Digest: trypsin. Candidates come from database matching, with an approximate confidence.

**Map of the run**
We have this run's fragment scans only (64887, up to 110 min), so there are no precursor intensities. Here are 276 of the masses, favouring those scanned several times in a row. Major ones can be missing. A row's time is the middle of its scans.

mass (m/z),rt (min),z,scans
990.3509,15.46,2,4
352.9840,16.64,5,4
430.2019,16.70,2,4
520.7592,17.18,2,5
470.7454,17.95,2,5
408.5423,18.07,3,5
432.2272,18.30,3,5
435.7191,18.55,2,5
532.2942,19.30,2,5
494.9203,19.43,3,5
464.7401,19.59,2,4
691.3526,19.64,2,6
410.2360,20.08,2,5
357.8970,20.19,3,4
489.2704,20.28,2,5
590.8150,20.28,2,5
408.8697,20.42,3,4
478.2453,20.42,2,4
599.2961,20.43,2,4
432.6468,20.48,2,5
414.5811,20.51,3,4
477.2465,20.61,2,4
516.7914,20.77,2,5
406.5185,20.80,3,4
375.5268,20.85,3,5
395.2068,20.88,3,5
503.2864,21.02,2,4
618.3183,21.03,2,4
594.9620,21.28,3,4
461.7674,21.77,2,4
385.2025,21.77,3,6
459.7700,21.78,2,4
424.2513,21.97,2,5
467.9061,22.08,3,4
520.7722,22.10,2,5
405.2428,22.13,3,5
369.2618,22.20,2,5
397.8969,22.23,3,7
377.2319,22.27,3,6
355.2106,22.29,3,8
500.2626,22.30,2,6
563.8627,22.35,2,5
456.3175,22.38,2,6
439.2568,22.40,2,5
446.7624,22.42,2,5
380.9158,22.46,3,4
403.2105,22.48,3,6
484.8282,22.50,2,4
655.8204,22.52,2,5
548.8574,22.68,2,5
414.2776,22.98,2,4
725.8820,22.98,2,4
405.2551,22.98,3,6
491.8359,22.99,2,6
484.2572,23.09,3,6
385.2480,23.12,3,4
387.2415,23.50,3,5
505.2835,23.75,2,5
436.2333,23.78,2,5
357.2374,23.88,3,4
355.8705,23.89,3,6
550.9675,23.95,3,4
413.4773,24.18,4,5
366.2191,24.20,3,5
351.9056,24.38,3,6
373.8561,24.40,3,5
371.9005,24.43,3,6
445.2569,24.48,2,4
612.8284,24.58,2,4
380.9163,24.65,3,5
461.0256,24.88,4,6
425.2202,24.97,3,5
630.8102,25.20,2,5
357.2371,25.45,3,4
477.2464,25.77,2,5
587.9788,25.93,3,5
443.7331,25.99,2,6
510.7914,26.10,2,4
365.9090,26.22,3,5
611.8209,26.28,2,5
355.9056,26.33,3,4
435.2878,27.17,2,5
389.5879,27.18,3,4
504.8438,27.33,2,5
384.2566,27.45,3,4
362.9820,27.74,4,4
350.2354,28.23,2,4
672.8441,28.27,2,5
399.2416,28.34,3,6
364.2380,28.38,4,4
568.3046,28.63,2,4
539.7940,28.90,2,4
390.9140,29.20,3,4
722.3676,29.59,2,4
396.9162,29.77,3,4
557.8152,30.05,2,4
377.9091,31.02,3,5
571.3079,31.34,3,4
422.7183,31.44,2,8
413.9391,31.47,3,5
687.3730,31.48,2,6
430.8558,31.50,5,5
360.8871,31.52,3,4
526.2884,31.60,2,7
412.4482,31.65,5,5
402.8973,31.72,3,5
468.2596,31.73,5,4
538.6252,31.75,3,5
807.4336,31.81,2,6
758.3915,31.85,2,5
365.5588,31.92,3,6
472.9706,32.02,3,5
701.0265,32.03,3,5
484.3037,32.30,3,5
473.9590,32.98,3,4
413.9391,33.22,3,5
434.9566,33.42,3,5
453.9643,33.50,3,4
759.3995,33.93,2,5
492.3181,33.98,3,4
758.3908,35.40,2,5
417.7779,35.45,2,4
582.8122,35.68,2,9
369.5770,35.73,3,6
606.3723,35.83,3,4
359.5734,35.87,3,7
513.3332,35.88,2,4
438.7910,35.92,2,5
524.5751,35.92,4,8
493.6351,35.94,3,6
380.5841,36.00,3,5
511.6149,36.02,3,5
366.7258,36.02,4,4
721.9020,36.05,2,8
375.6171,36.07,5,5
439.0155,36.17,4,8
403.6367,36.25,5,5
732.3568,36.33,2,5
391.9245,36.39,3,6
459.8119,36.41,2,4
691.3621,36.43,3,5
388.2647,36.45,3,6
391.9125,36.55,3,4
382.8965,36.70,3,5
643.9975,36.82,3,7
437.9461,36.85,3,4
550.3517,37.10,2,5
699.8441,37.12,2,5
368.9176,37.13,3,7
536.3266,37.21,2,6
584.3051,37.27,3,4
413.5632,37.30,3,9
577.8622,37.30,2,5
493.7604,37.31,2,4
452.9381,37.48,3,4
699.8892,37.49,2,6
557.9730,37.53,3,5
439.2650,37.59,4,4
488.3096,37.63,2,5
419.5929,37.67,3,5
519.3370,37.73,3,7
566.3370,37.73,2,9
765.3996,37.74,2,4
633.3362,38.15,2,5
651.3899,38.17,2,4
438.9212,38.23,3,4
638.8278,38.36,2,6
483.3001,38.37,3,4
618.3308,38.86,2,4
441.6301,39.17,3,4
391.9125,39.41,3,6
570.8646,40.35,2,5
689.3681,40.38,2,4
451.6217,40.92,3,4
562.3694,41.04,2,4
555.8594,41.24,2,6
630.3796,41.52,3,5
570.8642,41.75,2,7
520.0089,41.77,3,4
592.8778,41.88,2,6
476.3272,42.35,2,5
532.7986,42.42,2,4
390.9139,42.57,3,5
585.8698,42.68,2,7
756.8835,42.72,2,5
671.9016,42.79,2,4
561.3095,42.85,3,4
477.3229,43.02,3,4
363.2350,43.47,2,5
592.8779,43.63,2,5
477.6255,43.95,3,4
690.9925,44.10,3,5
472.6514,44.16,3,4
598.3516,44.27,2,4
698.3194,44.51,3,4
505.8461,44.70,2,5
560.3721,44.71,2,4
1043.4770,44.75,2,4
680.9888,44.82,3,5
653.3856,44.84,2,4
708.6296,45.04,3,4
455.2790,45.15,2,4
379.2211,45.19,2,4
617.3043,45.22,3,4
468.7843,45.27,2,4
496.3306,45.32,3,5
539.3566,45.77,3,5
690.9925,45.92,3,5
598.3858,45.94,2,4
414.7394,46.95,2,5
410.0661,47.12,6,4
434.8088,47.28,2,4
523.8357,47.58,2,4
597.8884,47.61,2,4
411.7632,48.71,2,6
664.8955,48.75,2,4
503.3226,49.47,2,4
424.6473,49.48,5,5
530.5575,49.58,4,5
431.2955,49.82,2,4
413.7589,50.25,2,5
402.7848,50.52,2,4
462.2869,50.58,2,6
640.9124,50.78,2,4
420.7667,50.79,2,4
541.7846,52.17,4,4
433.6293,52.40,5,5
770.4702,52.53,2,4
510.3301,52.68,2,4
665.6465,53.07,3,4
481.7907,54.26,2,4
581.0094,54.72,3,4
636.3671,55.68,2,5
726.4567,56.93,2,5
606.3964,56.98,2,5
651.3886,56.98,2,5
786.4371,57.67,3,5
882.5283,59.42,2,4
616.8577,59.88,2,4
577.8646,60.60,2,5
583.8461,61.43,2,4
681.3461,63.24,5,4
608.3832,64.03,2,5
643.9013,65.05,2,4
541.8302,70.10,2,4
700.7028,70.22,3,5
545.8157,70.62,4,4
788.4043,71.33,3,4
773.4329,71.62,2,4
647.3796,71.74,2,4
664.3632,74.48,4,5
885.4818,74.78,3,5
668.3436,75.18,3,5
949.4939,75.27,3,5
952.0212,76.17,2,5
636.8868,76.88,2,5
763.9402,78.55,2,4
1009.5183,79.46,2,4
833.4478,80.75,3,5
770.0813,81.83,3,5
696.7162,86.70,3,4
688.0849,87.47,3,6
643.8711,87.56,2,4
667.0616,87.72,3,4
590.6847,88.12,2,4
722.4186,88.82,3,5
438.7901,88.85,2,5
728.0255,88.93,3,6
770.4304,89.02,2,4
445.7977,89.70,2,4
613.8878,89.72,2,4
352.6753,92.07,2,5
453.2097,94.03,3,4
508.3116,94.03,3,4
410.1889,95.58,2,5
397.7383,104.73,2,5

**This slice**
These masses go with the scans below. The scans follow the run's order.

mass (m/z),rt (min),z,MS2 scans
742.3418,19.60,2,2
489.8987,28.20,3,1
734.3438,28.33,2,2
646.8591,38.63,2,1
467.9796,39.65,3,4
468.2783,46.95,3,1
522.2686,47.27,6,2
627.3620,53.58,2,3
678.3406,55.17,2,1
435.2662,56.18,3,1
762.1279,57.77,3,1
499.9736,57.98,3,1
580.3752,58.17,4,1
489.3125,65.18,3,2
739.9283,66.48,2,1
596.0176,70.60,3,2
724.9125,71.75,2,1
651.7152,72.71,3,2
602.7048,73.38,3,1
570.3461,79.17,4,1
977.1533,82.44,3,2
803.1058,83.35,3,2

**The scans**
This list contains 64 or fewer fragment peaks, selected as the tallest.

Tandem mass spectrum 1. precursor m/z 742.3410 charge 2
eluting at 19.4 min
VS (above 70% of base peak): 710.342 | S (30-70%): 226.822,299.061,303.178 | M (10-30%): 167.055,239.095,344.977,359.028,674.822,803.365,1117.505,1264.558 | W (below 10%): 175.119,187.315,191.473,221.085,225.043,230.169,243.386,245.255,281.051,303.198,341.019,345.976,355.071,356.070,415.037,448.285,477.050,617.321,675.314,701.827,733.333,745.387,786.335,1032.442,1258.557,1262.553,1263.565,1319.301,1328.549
Candidate: (tmtpro)-M(ox)NDQGAEDQR (0.99)
Annotated peaks:
175.12	y1
303.18	y2
803.37	y7
1032.44	y9
786.34	y7-NH3
617.32	b3-CH4SO
1117.51	b8-CH4SO
710.34	p-CH4SO²⁺
733.33	p-H2O²⁺

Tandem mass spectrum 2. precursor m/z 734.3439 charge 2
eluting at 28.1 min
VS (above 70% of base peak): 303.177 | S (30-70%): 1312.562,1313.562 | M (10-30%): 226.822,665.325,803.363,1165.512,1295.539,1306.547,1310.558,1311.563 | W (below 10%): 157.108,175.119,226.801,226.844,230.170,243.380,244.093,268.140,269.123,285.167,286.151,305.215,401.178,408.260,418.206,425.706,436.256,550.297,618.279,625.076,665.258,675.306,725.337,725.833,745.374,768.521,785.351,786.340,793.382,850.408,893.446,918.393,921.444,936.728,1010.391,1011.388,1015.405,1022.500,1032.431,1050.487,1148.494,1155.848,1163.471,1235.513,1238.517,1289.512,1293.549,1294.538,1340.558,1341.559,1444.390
Against scan 1, this peptide measures about 15.99 Da lighter. The peaks in common include scan 1's y1, y2, y7 and y9.
Candidate: (tmtpro)-MNDQGAEDQR (0.99)
Annotated peaks:
175.12	y1
303.18	y2
418.21	y3
618.28	y5
675.31	y6
803.36	y7
918.39	y8
1032.43	y9
436.26	b1
550.30	b2
665.33	b3
793.38	b4
850.41	b5
921.44	b6
1050.49	b7
1165.51	b8
157.11	y1-H2O
285.17	y2-H2O
286.15	y2-NH3
401.18	y3-NH3
785.35	y7-H2O
786.34	y7-NH3
1015.41	y9-NH3
1148.49	b8-NH3
408.26	a1
893.45	a6
725.34	p-H2O²⁺
725.83	p-NH3²⁺
244.09	DQ internal
305.22	tag ion

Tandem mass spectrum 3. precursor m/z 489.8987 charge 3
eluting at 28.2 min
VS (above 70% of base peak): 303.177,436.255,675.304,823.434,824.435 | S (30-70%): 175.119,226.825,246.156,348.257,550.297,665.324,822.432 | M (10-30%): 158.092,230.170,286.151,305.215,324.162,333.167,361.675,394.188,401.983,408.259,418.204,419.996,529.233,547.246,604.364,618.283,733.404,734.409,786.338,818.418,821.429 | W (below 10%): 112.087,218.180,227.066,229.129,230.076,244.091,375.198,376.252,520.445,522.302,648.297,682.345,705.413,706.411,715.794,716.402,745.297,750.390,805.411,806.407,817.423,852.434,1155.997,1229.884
The same neutral mass as scan 2, at another charge and at about the same time. Recurring here: that scan's b1, b2, b3, y1, y2, y3, y5 and y6.
Candidate: (tmtpro)-MNDQGAEDQR (0.99)
Annotated peaks:
175.12	y1
303.18	y2
418.20	y3
547.25	y4
618.28	y5
675.30	y6
436.26	b1
550.30	b2
665.32	b3
158.09	y1-NH3
286.15	y2-NH3
529.23	y4-H2O
786.34	y7-NH3
648.30	b3-NH3
408.26	a1
522.30	a2
230.08	ND internal
244.09	DQ internal
112.09	Imm-R-NH3
305.22	tag ion

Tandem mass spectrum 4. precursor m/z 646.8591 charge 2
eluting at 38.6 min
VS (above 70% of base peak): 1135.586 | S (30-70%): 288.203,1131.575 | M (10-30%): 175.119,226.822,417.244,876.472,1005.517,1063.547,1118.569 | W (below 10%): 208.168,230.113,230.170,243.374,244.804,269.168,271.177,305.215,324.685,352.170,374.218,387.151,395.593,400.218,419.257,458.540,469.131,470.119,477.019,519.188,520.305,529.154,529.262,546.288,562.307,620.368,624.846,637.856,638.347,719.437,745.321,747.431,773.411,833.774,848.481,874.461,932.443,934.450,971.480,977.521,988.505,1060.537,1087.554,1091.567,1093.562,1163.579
Candidate: (tmtpro)-NTQVEEIR (0.99)
Annotated peaks:
175.12	y1
288.20	y2
417.24	y3
546.29	y4
773.41	y6
874.46	y7
419.26	b1
520.31	b2
747.43	b4
876.47	b5
1005.52	b6
271.18	y2-NH3
400.22	y3-NH3
529.26	y4-NH3
620.37	a3
719.44	a4
848.48	a5
977.52	a6
637.86	p-H2O²⁺
638.35	p-NH3²⁺
305.22	tag ion

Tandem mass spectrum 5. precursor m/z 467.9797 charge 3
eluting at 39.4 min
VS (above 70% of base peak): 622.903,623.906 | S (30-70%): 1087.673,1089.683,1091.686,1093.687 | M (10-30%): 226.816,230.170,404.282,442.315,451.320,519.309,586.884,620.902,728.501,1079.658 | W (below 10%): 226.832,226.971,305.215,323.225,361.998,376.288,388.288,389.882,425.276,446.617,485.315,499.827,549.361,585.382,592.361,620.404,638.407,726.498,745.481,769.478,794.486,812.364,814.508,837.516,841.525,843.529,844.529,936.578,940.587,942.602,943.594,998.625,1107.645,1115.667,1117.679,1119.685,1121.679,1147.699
Candidate: no confident match

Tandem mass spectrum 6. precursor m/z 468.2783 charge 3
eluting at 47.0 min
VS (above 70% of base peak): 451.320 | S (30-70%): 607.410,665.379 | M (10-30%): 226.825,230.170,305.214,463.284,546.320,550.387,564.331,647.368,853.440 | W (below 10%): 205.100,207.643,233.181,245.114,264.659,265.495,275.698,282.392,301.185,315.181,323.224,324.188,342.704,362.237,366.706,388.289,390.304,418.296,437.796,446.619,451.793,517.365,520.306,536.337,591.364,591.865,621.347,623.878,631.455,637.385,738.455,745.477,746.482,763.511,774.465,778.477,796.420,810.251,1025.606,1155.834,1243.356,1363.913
Candidate: (tmtpro)-GTTTMGVK(tmtpro) (0.99)
Annotated peaks:
451.32	y1
550.39	y2
275.70	y2²⁺
607.41	y3
738.46	y4
362.24	b1
463.28	b2
564.33	b3
665.38	b4
796.42	b5
853.44	b6
546.32	b3-H2O
647.37	b4-H2O
536.34	a3
637.39	a4
305.21	tag ion

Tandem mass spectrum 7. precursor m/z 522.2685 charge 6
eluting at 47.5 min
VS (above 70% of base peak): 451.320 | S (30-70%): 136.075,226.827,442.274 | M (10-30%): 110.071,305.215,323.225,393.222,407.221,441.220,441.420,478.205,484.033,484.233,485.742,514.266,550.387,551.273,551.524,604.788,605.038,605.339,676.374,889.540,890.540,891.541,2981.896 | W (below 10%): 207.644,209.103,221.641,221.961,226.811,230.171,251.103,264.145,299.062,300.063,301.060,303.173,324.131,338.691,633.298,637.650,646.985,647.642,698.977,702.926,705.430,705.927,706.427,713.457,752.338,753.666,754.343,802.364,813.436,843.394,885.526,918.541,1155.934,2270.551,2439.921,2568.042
Candidate: none found

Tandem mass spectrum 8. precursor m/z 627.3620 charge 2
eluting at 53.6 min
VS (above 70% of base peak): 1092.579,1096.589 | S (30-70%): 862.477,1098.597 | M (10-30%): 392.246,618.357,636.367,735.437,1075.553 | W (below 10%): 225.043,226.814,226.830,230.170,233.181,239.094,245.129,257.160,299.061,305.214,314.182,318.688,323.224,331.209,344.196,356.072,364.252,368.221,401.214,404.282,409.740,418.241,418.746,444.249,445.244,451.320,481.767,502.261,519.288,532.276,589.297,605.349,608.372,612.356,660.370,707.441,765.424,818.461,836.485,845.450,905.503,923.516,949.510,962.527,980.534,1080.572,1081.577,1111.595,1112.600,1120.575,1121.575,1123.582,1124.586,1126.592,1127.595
Candidate: (tmtpro)-SPFVTSGVR (0.99)
Annotated peaks:
331.21	y3
418.24	y4
519.29	y5
618.36	y6
765.42	y7
862.48	y8
392.25	b1
636.37	b3
735.44	b4
836.49	b5
923.52	b6
980.53	b7
257.16	y2-NH3
314.18	y3-NH3
401.21	y4-NH3
502.26	y5-NH3
845.45	y8-NH3
905.50	b6-H2O
962.53	b7-H2O
364.25	a1
608.37	a3
707.44	a4
344.20	PFV internal
445.24	PFVT internal
532.28	PFVTS internal
589.30	PFVTSG internal
305.21	tag ion

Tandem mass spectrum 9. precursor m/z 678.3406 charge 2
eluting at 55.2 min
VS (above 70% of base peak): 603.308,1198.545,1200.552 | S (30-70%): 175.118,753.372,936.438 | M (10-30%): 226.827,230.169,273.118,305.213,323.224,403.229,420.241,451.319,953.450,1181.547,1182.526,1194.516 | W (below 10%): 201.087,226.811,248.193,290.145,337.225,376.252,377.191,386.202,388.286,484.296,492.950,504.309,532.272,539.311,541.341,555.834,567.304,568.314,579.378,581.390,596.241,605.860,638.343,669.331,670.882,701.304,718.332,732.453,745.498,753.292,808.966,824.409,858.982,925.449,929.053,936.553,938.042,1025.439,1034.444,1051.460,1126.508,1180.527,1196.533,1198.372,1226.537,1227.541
Candidate: (tmtpro)-DFADAELDR (0.99)
Annotated peaks:
175.12	y1
290.15	y2
403.23	y3
532.27	y4
603.31	y5
718.33	y6
936.44	y8
420.24	b1
567.30	b2
638.34	b3
753.37	b4
824.41	b5
953.45	b6
273.12	y2-NH3
386.20	y3-NH3
701.30	y6-NH3
539.31	a2
925.45	a6
669.33	p-H2O²⁺
201.09	AE internal
305.21	tag ion

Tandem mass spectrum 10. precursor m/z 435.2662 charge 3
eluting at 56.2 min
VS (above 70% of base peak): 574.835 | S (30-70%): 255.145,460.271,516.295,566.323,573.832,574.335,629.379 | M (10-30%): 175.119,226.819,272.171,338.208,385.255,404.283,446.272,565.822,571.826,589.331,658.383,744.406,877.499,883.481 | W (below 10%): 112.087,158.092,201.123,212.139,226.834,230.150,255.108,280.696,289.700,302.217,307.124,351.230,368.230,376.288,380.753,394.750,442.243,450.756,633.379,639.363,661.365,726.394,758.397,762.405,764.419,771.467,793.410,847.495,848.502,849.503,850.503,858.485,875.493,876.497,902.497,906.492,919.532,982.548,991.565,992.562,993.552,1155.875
Candidate: (tmtpro)-VRDIMIPR (0.99)
Annotated peaks:
175.12	y1
272.17	y2
385.26	y3
516.30	y4
629.38	y5
744.41	y6
450.76	y7²⁺
404.28	b1
280.70	b2²⁺
338.21	b3²⁺
394.75	b4²⁺
919.53	b5
460.27	b5²⁺
158.09	y1-NH3
255.15	y2-NH3
368.23	y3-NH3
726.39	y6-H2O
883.48	y7-NH3
442.24	y7-NH3²⁺
658.38	b3-NH3
771.47	b4-NH3
376.29	a1
112.09	Imm-R-NH3

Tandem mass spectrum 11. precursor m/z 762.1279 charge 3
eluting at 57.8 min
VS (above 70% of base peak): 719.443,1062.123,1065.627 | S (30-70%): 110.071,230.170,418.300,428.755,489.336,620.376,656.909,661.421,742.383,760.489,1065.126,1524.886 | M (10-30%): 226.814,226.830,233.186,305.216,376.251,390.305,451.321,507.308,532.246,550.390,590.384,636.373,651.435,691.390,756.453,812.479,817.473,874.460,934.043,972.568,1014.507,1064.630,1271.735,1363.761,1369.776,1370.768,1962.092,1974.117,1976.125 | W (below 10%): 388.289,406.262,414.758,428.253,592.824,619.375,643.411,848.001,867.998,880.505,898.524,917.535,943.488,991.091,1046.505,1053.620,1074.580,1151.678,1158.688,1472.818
Candidate: (tmtpro)-IATAVPDK(tmtpro)NDTVK(tmtpro) (0.99)
Annotated peaks:
451.32	y1
550.39	y2
651.44	y3
880.51	y5
656.91	y6²⁺
1524.89	y8
812.48	y9²⁺
848.00	y10²⁺
898.52	y11²⁺
934.04	y12²⁺
418.30	b1
489.34	b2
590.38	b3
661.42	b4
760.49	b5
972.57	b7
817.47	b10²⁺
868.00	b11²⁺
917.54	b12²⁺
643.41	b4-H2O
390.31	a1
756.45	p-NH3³⁺
874.46	PDK(tmtpro)ND internal
305.22	tag ion
Likely also present: (tmtpro)-ALMVHVGGDNM(ox)SDQPK(tmtpro)PLGGGGER [z=4] - y6 532.25, b3 620.38, b4 719.44, y8 742.38, y10 1271.74

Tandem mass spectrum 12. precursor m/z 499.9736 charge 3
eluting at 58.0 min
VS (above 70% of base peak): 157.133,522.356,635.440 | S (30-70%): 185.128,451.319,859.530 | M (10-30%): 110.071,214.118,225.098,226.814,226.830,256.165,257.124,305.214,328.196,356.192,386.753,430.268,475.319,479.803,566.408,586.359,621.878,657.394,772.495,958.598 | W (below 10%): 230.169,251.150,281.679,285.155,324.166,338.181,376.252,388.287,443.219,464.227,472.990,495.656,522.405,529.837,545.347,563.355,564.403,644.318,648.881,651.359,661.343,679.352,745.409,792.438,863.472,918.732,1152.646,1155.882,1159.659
Candidate: ALAANVVSHLAK(tmtpro) (0.99)
Annotated peaks:
451.32	y1
522.36	y2
635.44	y3
772.50	y4
386.75	y4²⁺
859.53	y5
430.27	y5²⁺
958.60	y6
479.80	y6²⁺
586.36	y8²⁺
621.88	y9²⁺
657.39	y10²⁺
185.13	b2
256.17	b3
863.47	b9
648.88	y10-NH3²⁺
157.13	a2
214.12	NV internal
225.10	SH internal
251.15	HL internal
257.12	AAN internal
285.16	ANV internal
324.17	VSH internal
338.18	SHL internal
356.19	AANV internal
110.07	Imm-H
305.21	tag ion

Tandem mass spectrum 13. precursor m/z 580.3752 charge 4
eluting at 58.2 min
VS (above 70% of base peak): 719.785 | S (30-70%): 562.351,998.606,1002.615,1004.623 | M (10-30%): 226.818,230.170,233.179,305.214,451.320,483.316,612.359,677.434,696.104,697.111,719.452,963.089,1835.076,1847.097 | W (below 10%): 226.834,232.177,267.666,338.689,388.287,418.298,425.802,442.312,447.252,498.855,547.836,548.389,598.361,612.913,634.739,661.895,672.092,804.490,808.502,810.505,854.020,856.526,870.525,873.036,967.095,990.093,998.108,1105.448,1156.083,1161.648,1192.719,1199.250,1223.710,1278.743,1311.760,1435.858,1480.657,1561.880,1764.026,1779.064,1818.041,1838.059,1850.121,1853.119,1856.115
Candidate: (tmtpro)-LK(tmtpro)DEEVLK(tmtpro)K(tmtpro) (0.90); else (tmtpro)-LK(tmtpro)DEEVIK(tmtpro)K(tmtpro) (0.05)
These differ only by I and L, which have the same mass.
Annotated peaks, taking the likeliest candidate:
451.32	y1
442.31	y2²⁺
498.86	y3²⁺
548.39	y4²⁺
612.91	y5²⁺
677.43	y6²⁺
418.30	b1
425.80	b2²⁺
483.32	b3²⁺
547.84	b4²⁺
1223.71	b5
612.36	b5²⁺
661.90	b6²⁺
1435.86	b7
305.21	tag ion

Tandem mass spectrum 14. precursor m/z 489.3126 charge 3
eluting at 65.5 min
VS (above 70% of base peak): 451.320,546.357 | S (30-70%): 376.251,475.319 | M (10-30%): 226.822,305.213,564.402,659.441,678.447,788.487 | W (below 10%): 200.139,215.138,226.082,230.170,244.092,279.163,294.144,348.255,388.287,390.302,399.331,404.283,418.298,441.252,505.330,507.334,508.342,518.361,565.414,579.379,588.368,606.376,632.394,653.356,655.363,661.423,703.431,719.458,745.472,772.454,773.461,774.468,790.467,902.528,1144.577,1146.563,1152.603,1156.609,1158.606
Candidate: (tmtpro)-AVAIENLK(tmtpro) (0.99)
Annotated peaks:
451.32	y1
564.40	y2
678.45	y3
376.25	b1
475.32	b2
546.36	b3
659.44	b4
788.49	b5
902.53	b6
661.42	y3-NH3
790.47	y4-NH3
348.26	a1
518.36	a3
226.08	EN-H2O internal
244.09	EN internal
305.21	tag ion

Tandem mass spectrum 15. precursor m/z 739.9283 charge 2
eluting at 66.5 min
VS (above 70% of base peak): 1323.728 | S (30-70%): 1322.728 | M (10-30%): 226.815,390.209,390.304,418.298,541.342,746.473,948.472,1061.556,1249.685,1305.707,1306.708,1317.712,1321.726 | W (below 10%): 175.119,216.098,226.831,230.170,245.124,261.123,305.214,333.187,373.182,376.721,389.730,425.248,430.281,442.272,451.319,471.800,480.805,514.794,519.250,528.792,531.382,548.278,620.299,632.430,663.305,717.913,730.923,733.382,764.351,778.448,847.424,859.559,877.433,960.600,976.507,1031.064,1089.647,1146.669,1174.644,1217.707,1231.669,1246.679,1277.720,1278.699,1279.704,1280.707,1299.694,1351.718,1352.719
Candidate: (tmtpro)-IITNLTEGASR (0.99)
Annotated peaks:
175.12	y1
333.19	y3
390.21	y4
519.25	y5
620.30	y6
733.38	y7
847.42	y8
948.47	y9
1061.56	y10
418.30	b1
531.38	b2
632.43	b3
746.47	b4
859.56	b5
960.60	b6
1089.65	b7
1146.67	b8
1217.71	b9
245.12	y2-NH3
373.18	y4-NH3
390.30	a1
730.92	p-H2O²⁺
216.10	GAS internal
305.21	tag ion

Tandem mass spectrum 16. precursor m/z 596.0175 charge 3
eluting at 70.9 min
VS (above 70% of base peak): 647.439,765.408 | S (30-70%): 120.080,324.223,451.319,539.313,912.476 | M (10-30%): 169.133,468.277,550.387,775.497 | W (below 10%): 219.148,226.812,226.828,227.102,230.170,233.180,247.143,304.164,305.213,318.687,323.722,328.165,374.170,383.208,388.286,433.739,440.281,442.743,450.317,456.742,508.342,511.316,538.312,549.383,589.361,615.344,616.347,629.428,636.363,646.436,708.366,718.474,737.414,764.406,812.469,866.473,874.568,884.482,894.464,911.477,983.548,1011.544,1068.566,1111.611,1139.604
Candidate: (tmtpro)-YAPEFVGAPVK(tmtpro) (0.99)
Annotated peaks:
451.32	y1
550.39	y2
647.44	y3
324.22	y3²⁺
718.47	y4
775.50	y5
874.57	y6
511.32	y7²⁺
468.28	b1
539.31	b2
636.36	b3
765.41	b4
912.48	b5
1011.54	b6
1068.57	b7
1139.60	b8
629.43	y3-H2O
894.46	b5-H2O
440.28	a1
737.41	a4
884.48	a5
983.55	a6
1111.61	a8
219.15	FV-CO internal
227.10	PE internal
247.14	FV internal
304.16	FVG internal
374.17	PEF internal
120.08	Imm-F
305.21	tag ion

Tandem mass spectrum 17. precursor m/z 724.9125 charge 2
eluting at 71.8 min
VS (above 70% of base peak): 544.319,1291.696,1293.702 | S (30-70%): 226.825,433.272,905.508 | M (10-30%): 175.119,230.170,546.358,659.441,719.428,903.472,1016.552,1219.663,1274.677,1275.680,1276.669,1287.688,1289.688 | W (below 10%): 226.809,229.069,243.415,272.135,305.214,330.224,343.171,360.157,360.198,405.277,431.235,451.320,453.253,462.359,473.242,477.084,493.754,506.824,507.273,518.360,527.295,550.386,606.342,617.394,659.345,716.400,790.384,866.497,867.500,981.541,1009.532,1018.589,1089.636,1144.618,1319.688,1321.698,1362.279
Candidate: (tmtpro)-QIIMDIAANR (0.99)
Annotated peaks:
175.12	y1
360.20	y3
431.24	y4
544.32	y5
659.35	y6
790.38	y7
903.47	y8
1016.55	y9
433.27	b1
546.36	b2
659.44	b3
905.51	b5
1018.59	b6
1089.64	b7
272.14	y2-NH3
343.17	y3-NH3
527.30	y5-NH3
405.28	a1
518.36	a2
716.40	p-NH3²⁺
360.16	IMD internal
473.24	IIMD internal
305.21	tag ion

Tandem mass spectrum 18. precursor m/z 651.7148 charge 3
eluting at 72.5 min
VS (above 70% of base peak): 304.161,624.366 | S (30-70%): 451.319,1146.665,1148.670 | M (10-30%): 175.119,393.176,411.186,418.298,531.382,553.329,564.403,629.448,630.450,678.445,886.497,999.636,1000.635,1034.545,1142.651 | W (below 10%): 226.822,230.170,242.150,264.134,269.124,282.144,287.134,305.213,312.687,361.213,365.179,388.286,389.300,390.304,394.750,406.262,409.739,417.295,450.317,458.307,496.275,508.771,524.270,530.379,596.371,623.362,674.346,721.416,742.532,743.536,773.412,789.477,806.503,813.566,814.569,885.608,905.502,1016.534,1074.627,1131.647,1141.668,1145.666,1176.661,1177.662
Candidate: (tmtpro)-TFAPPSEIQNLK(tmtpro) (0.99)
Annotated peaks:
451.32	y1
564.40	y2
678.45	y3
806.50	y4
406.26	b1
553.33	b2
624.37	b3
721.42	b4
905.50	b6
1034.55	b7
789.48	y4-NH3
1016.53	b7-H2O
596.37	a3
264.13	PPS-H2O internal
282.14	PPS internal
411.19	PPSE internal
524.27	PPSEI internal
305.21	tag ion
Likely also present: (tmtpro)-ILVIAADER [z=2] - y1 175.12, y2 304.16, b2 531.38, b3 630.45, y6 674.35, b4 743.54, y7 773.41, b5 814.57, b6 885.61, y8 886.50, b7 1000.64

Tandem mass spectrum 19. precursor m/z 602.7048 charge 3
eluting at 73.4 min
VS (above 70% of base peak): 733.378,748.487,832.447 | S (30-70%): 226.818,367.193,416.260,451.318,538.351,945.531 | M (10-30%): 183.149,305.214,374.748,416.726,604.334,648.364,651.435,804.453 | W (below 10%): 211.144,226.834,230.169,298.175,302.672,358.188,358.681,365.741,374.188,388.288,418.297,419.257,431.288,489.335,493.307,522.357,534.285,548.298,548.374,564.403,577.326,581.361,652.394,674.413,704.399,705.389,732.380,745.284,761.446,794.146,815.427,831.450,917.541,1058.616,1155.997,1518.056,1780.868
Candidate: (tmtpro)-NGQEVLIPLSK(tmtpro) (0.99)
Annotated peaks:
451.32	y1
538.35	y2
651.44	y3
748.49	y4
374.75	y4²⁺
431.29	y5²⁺
419.26	b1
604.33	b3
733.38	b4
832.45	b5
945.53	b6
1058.62	b7
365.74	y4-H2O²⁺
815.43	b5-NH3
705.39	a4
804.45	a5
917.54	a6
183.15	IP-CO internal
211.14	IP internal
298.18	PLS internal
305.21	tag ion

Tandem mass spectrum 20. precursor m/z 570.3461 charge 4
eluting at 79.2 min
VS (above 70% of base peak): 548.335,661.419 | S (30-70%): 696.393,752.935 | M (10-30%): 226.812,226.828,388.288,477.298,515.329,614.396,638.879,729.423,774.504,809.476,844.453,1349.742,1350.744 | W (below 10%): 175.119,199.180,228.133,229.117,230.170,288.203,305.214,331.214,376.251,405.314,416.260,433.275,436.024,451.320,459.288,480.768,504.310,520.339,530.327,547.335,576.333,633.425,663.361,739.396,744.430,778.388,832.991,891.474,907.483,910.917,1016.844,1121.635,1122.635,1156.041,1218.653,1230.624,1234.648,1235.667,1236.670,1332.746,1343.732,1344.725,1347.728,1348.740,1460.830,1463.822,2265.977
Candidate: (tmtpro)-ATALILDK(tmtpro)DDVVQLR (0.99)
Annotated peaks:
175.12	y1
288.20	y2
416.26	y3
515.33	y4
614.40	y5
729.42	y6
844.45	y7
638.88	y8²⁺
696.39	y9²⁺
752.94	y10²⁺
809.48	y11²⁺
376.25	b1
477.30	b2
548.34	b3
661.42	b4
774.50	b5
832.99	b10²⁺
459.29	b2-H2O
530.33	b3-H2O
520.34	a3
633.43	a4
228.13	VQ internal
229.12	LD internal
663.36	DK(tmtpro)D internal
778.39	DK(tmtpro)DD internal
305.21	tag ion

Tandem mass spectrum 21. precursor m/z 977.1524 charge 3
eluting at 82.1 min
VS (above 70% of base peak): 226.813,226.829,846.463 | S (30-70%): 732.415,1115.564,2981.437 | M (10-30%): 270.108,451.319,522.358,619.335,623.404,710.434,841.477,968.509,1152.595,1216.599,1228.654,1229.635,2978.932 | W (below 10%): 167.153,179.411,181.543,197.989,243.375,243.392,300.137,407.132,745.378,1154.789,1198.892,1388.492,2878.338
Candidate: (tmtpro)-ENALNPGDLPMAWGNGM(ox)MSTAK(tmtpro) (0.95)
Annotated peaks:
451.32	y1
522.36	y2
623.40	y3
710.43	y4
841.48	y5
1216.60	y9
619.34	b3
732.42	b4
846.46	b5
1115.56	b8
1228.65	b9
1152.60	y9-CH4SO
270.11	PGD internal
300.14	PMA internal

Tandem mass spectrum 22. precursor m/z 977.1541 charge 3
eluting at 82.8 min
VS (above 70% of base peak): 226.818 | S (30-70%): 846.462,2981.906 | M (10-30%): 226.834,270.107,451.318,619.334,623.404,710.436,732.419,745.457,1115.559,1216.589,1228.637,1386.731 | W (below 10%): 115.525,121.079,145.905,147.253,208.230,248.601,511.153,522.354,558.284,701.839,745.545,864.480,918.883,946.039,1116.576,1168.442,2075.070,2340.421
The same precursor as scan 21. Recurring here: scan 21's b5, b8, b9, y1, y2, y3, y4 and y9.
Candidate: (tmtpro)-ENALNPGDLPMAWGNGM(ox)MSTAK(tmtpro) (0.55); else (tmtpro)-ENALNPGDLPMAWGNGMM(ox)STAK(tmtpro) (0.40)
These differ only in where the modification sits.
Annotated peaks, taking the likeliest candidate:
451.32	y1
522.35	y2
623.40	y3
710.44	y4
1216.59	y9
701.84	y10²⁺
619.33	b3
732.42	b4
846.46	b5
1115.56	b8
1228.64	b9
270.11	PGD internal

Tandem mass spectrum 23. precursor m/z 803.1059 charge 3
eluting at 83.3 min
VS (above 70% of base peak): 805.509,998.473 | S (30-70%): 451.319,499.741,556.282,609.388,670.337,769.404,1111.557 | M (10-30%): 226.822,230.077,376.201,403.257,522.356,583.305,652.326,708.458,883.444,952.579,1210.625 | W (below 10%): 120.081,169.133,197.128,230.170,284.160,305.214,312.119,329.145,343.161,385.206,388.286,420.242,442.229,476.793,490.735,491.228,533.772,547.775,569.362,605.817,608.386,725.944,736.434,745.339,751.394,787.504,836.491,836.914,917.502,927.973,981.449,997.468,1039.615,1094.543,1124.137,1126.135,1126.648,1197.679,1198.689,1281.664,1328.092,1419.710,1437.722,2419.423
Candidate: (tmtpro)-DYSVNDLVASSFPVSAK(tmtpro) (0.99)
Annotated peaks:
451.32	y1
522.36	y2
609.39	y3
708.46	y4
805.51	y5
403.26	y5²⁺
952.58	y6
476.79	y6²⁺
1039.62	y7
1126.65	y8
1197.68	y9
420.24	b1
583.31	b2
670.34	b3
769.40	b4
883.44	b5
998.47	b6
1111.56	b7
1210.63	b8
1281.66	b9
787.50	y5-H2O
652.33	b3-H2O
751.39	b4-H2O
981.45	b6-NH3
1437.72	b11-H2O
169.13	PV-CO internal
197.13	PV internal
230.08	ND internal
284.16	PVS internal
329.15	VND internal
343.16	NDL internal
442.23	VNDL internal
120.08	Imm-F
305.21	tag ion
1198.69	y9 isotope

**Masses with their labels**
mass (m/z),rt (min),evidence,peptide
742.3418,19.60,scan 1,(tmtpro)-M(ox)NDQGAEDQR
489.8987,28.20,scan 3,(tmtpro)-MNDQGAEDQR
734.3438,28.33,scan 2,(tmtpro)-MNDQGAEDQR
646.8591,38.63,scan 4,(tmtpro)-NTQVEEIR
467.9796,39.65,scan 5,unknown
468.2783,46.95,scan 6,(tmtpro)-GTTTMGVK(tmtpro)
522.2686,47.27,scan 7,unknown
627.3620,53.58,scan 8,(tmtpro)-SPFVTSGVR
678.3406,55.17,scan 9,(tmtpro)-DFADAELDR
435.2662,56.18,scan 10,(tmtpro)-VRDIMIPR
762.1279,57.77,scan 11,(tmtpro)-IATAVPDK(tmtpro)NDTVK(tmtpro)
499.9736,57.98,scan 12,ALAANVVSHLAK(tmtpro)
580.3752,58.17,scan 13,(tmtpro)-LK(tmtpro)DEEVLK(tmtpro)K(tmtpro)
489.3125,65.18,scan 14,(tmtpro)-AVAIENLK(tmtpro)
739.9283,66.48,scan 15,(tmtpro)-IITNLTEGASR
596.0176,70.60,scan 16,(tmtpro)-YAPEFVGAPVK(tmtpro)
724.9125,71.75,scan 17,(tmtpro)-QIIMDIAANR
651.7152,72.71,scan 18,(tmtpro)-TFAPPSEIQNLK(tmtpro)
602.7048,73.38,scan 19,(tmtpro)-NGQEVLIPLSK(tmtpro)
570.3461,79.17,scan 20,(tmtpro)-ATALILDK(tmtpro)DDVVQLR
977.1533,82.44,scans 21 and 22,(tmtpro)-ENALNPGDLPMAWGNGM(ox)MSTAK(tmtpro)
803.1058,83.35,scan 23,(tmtpro)-DYSVNDLVASSFPVSAK(tmtpro)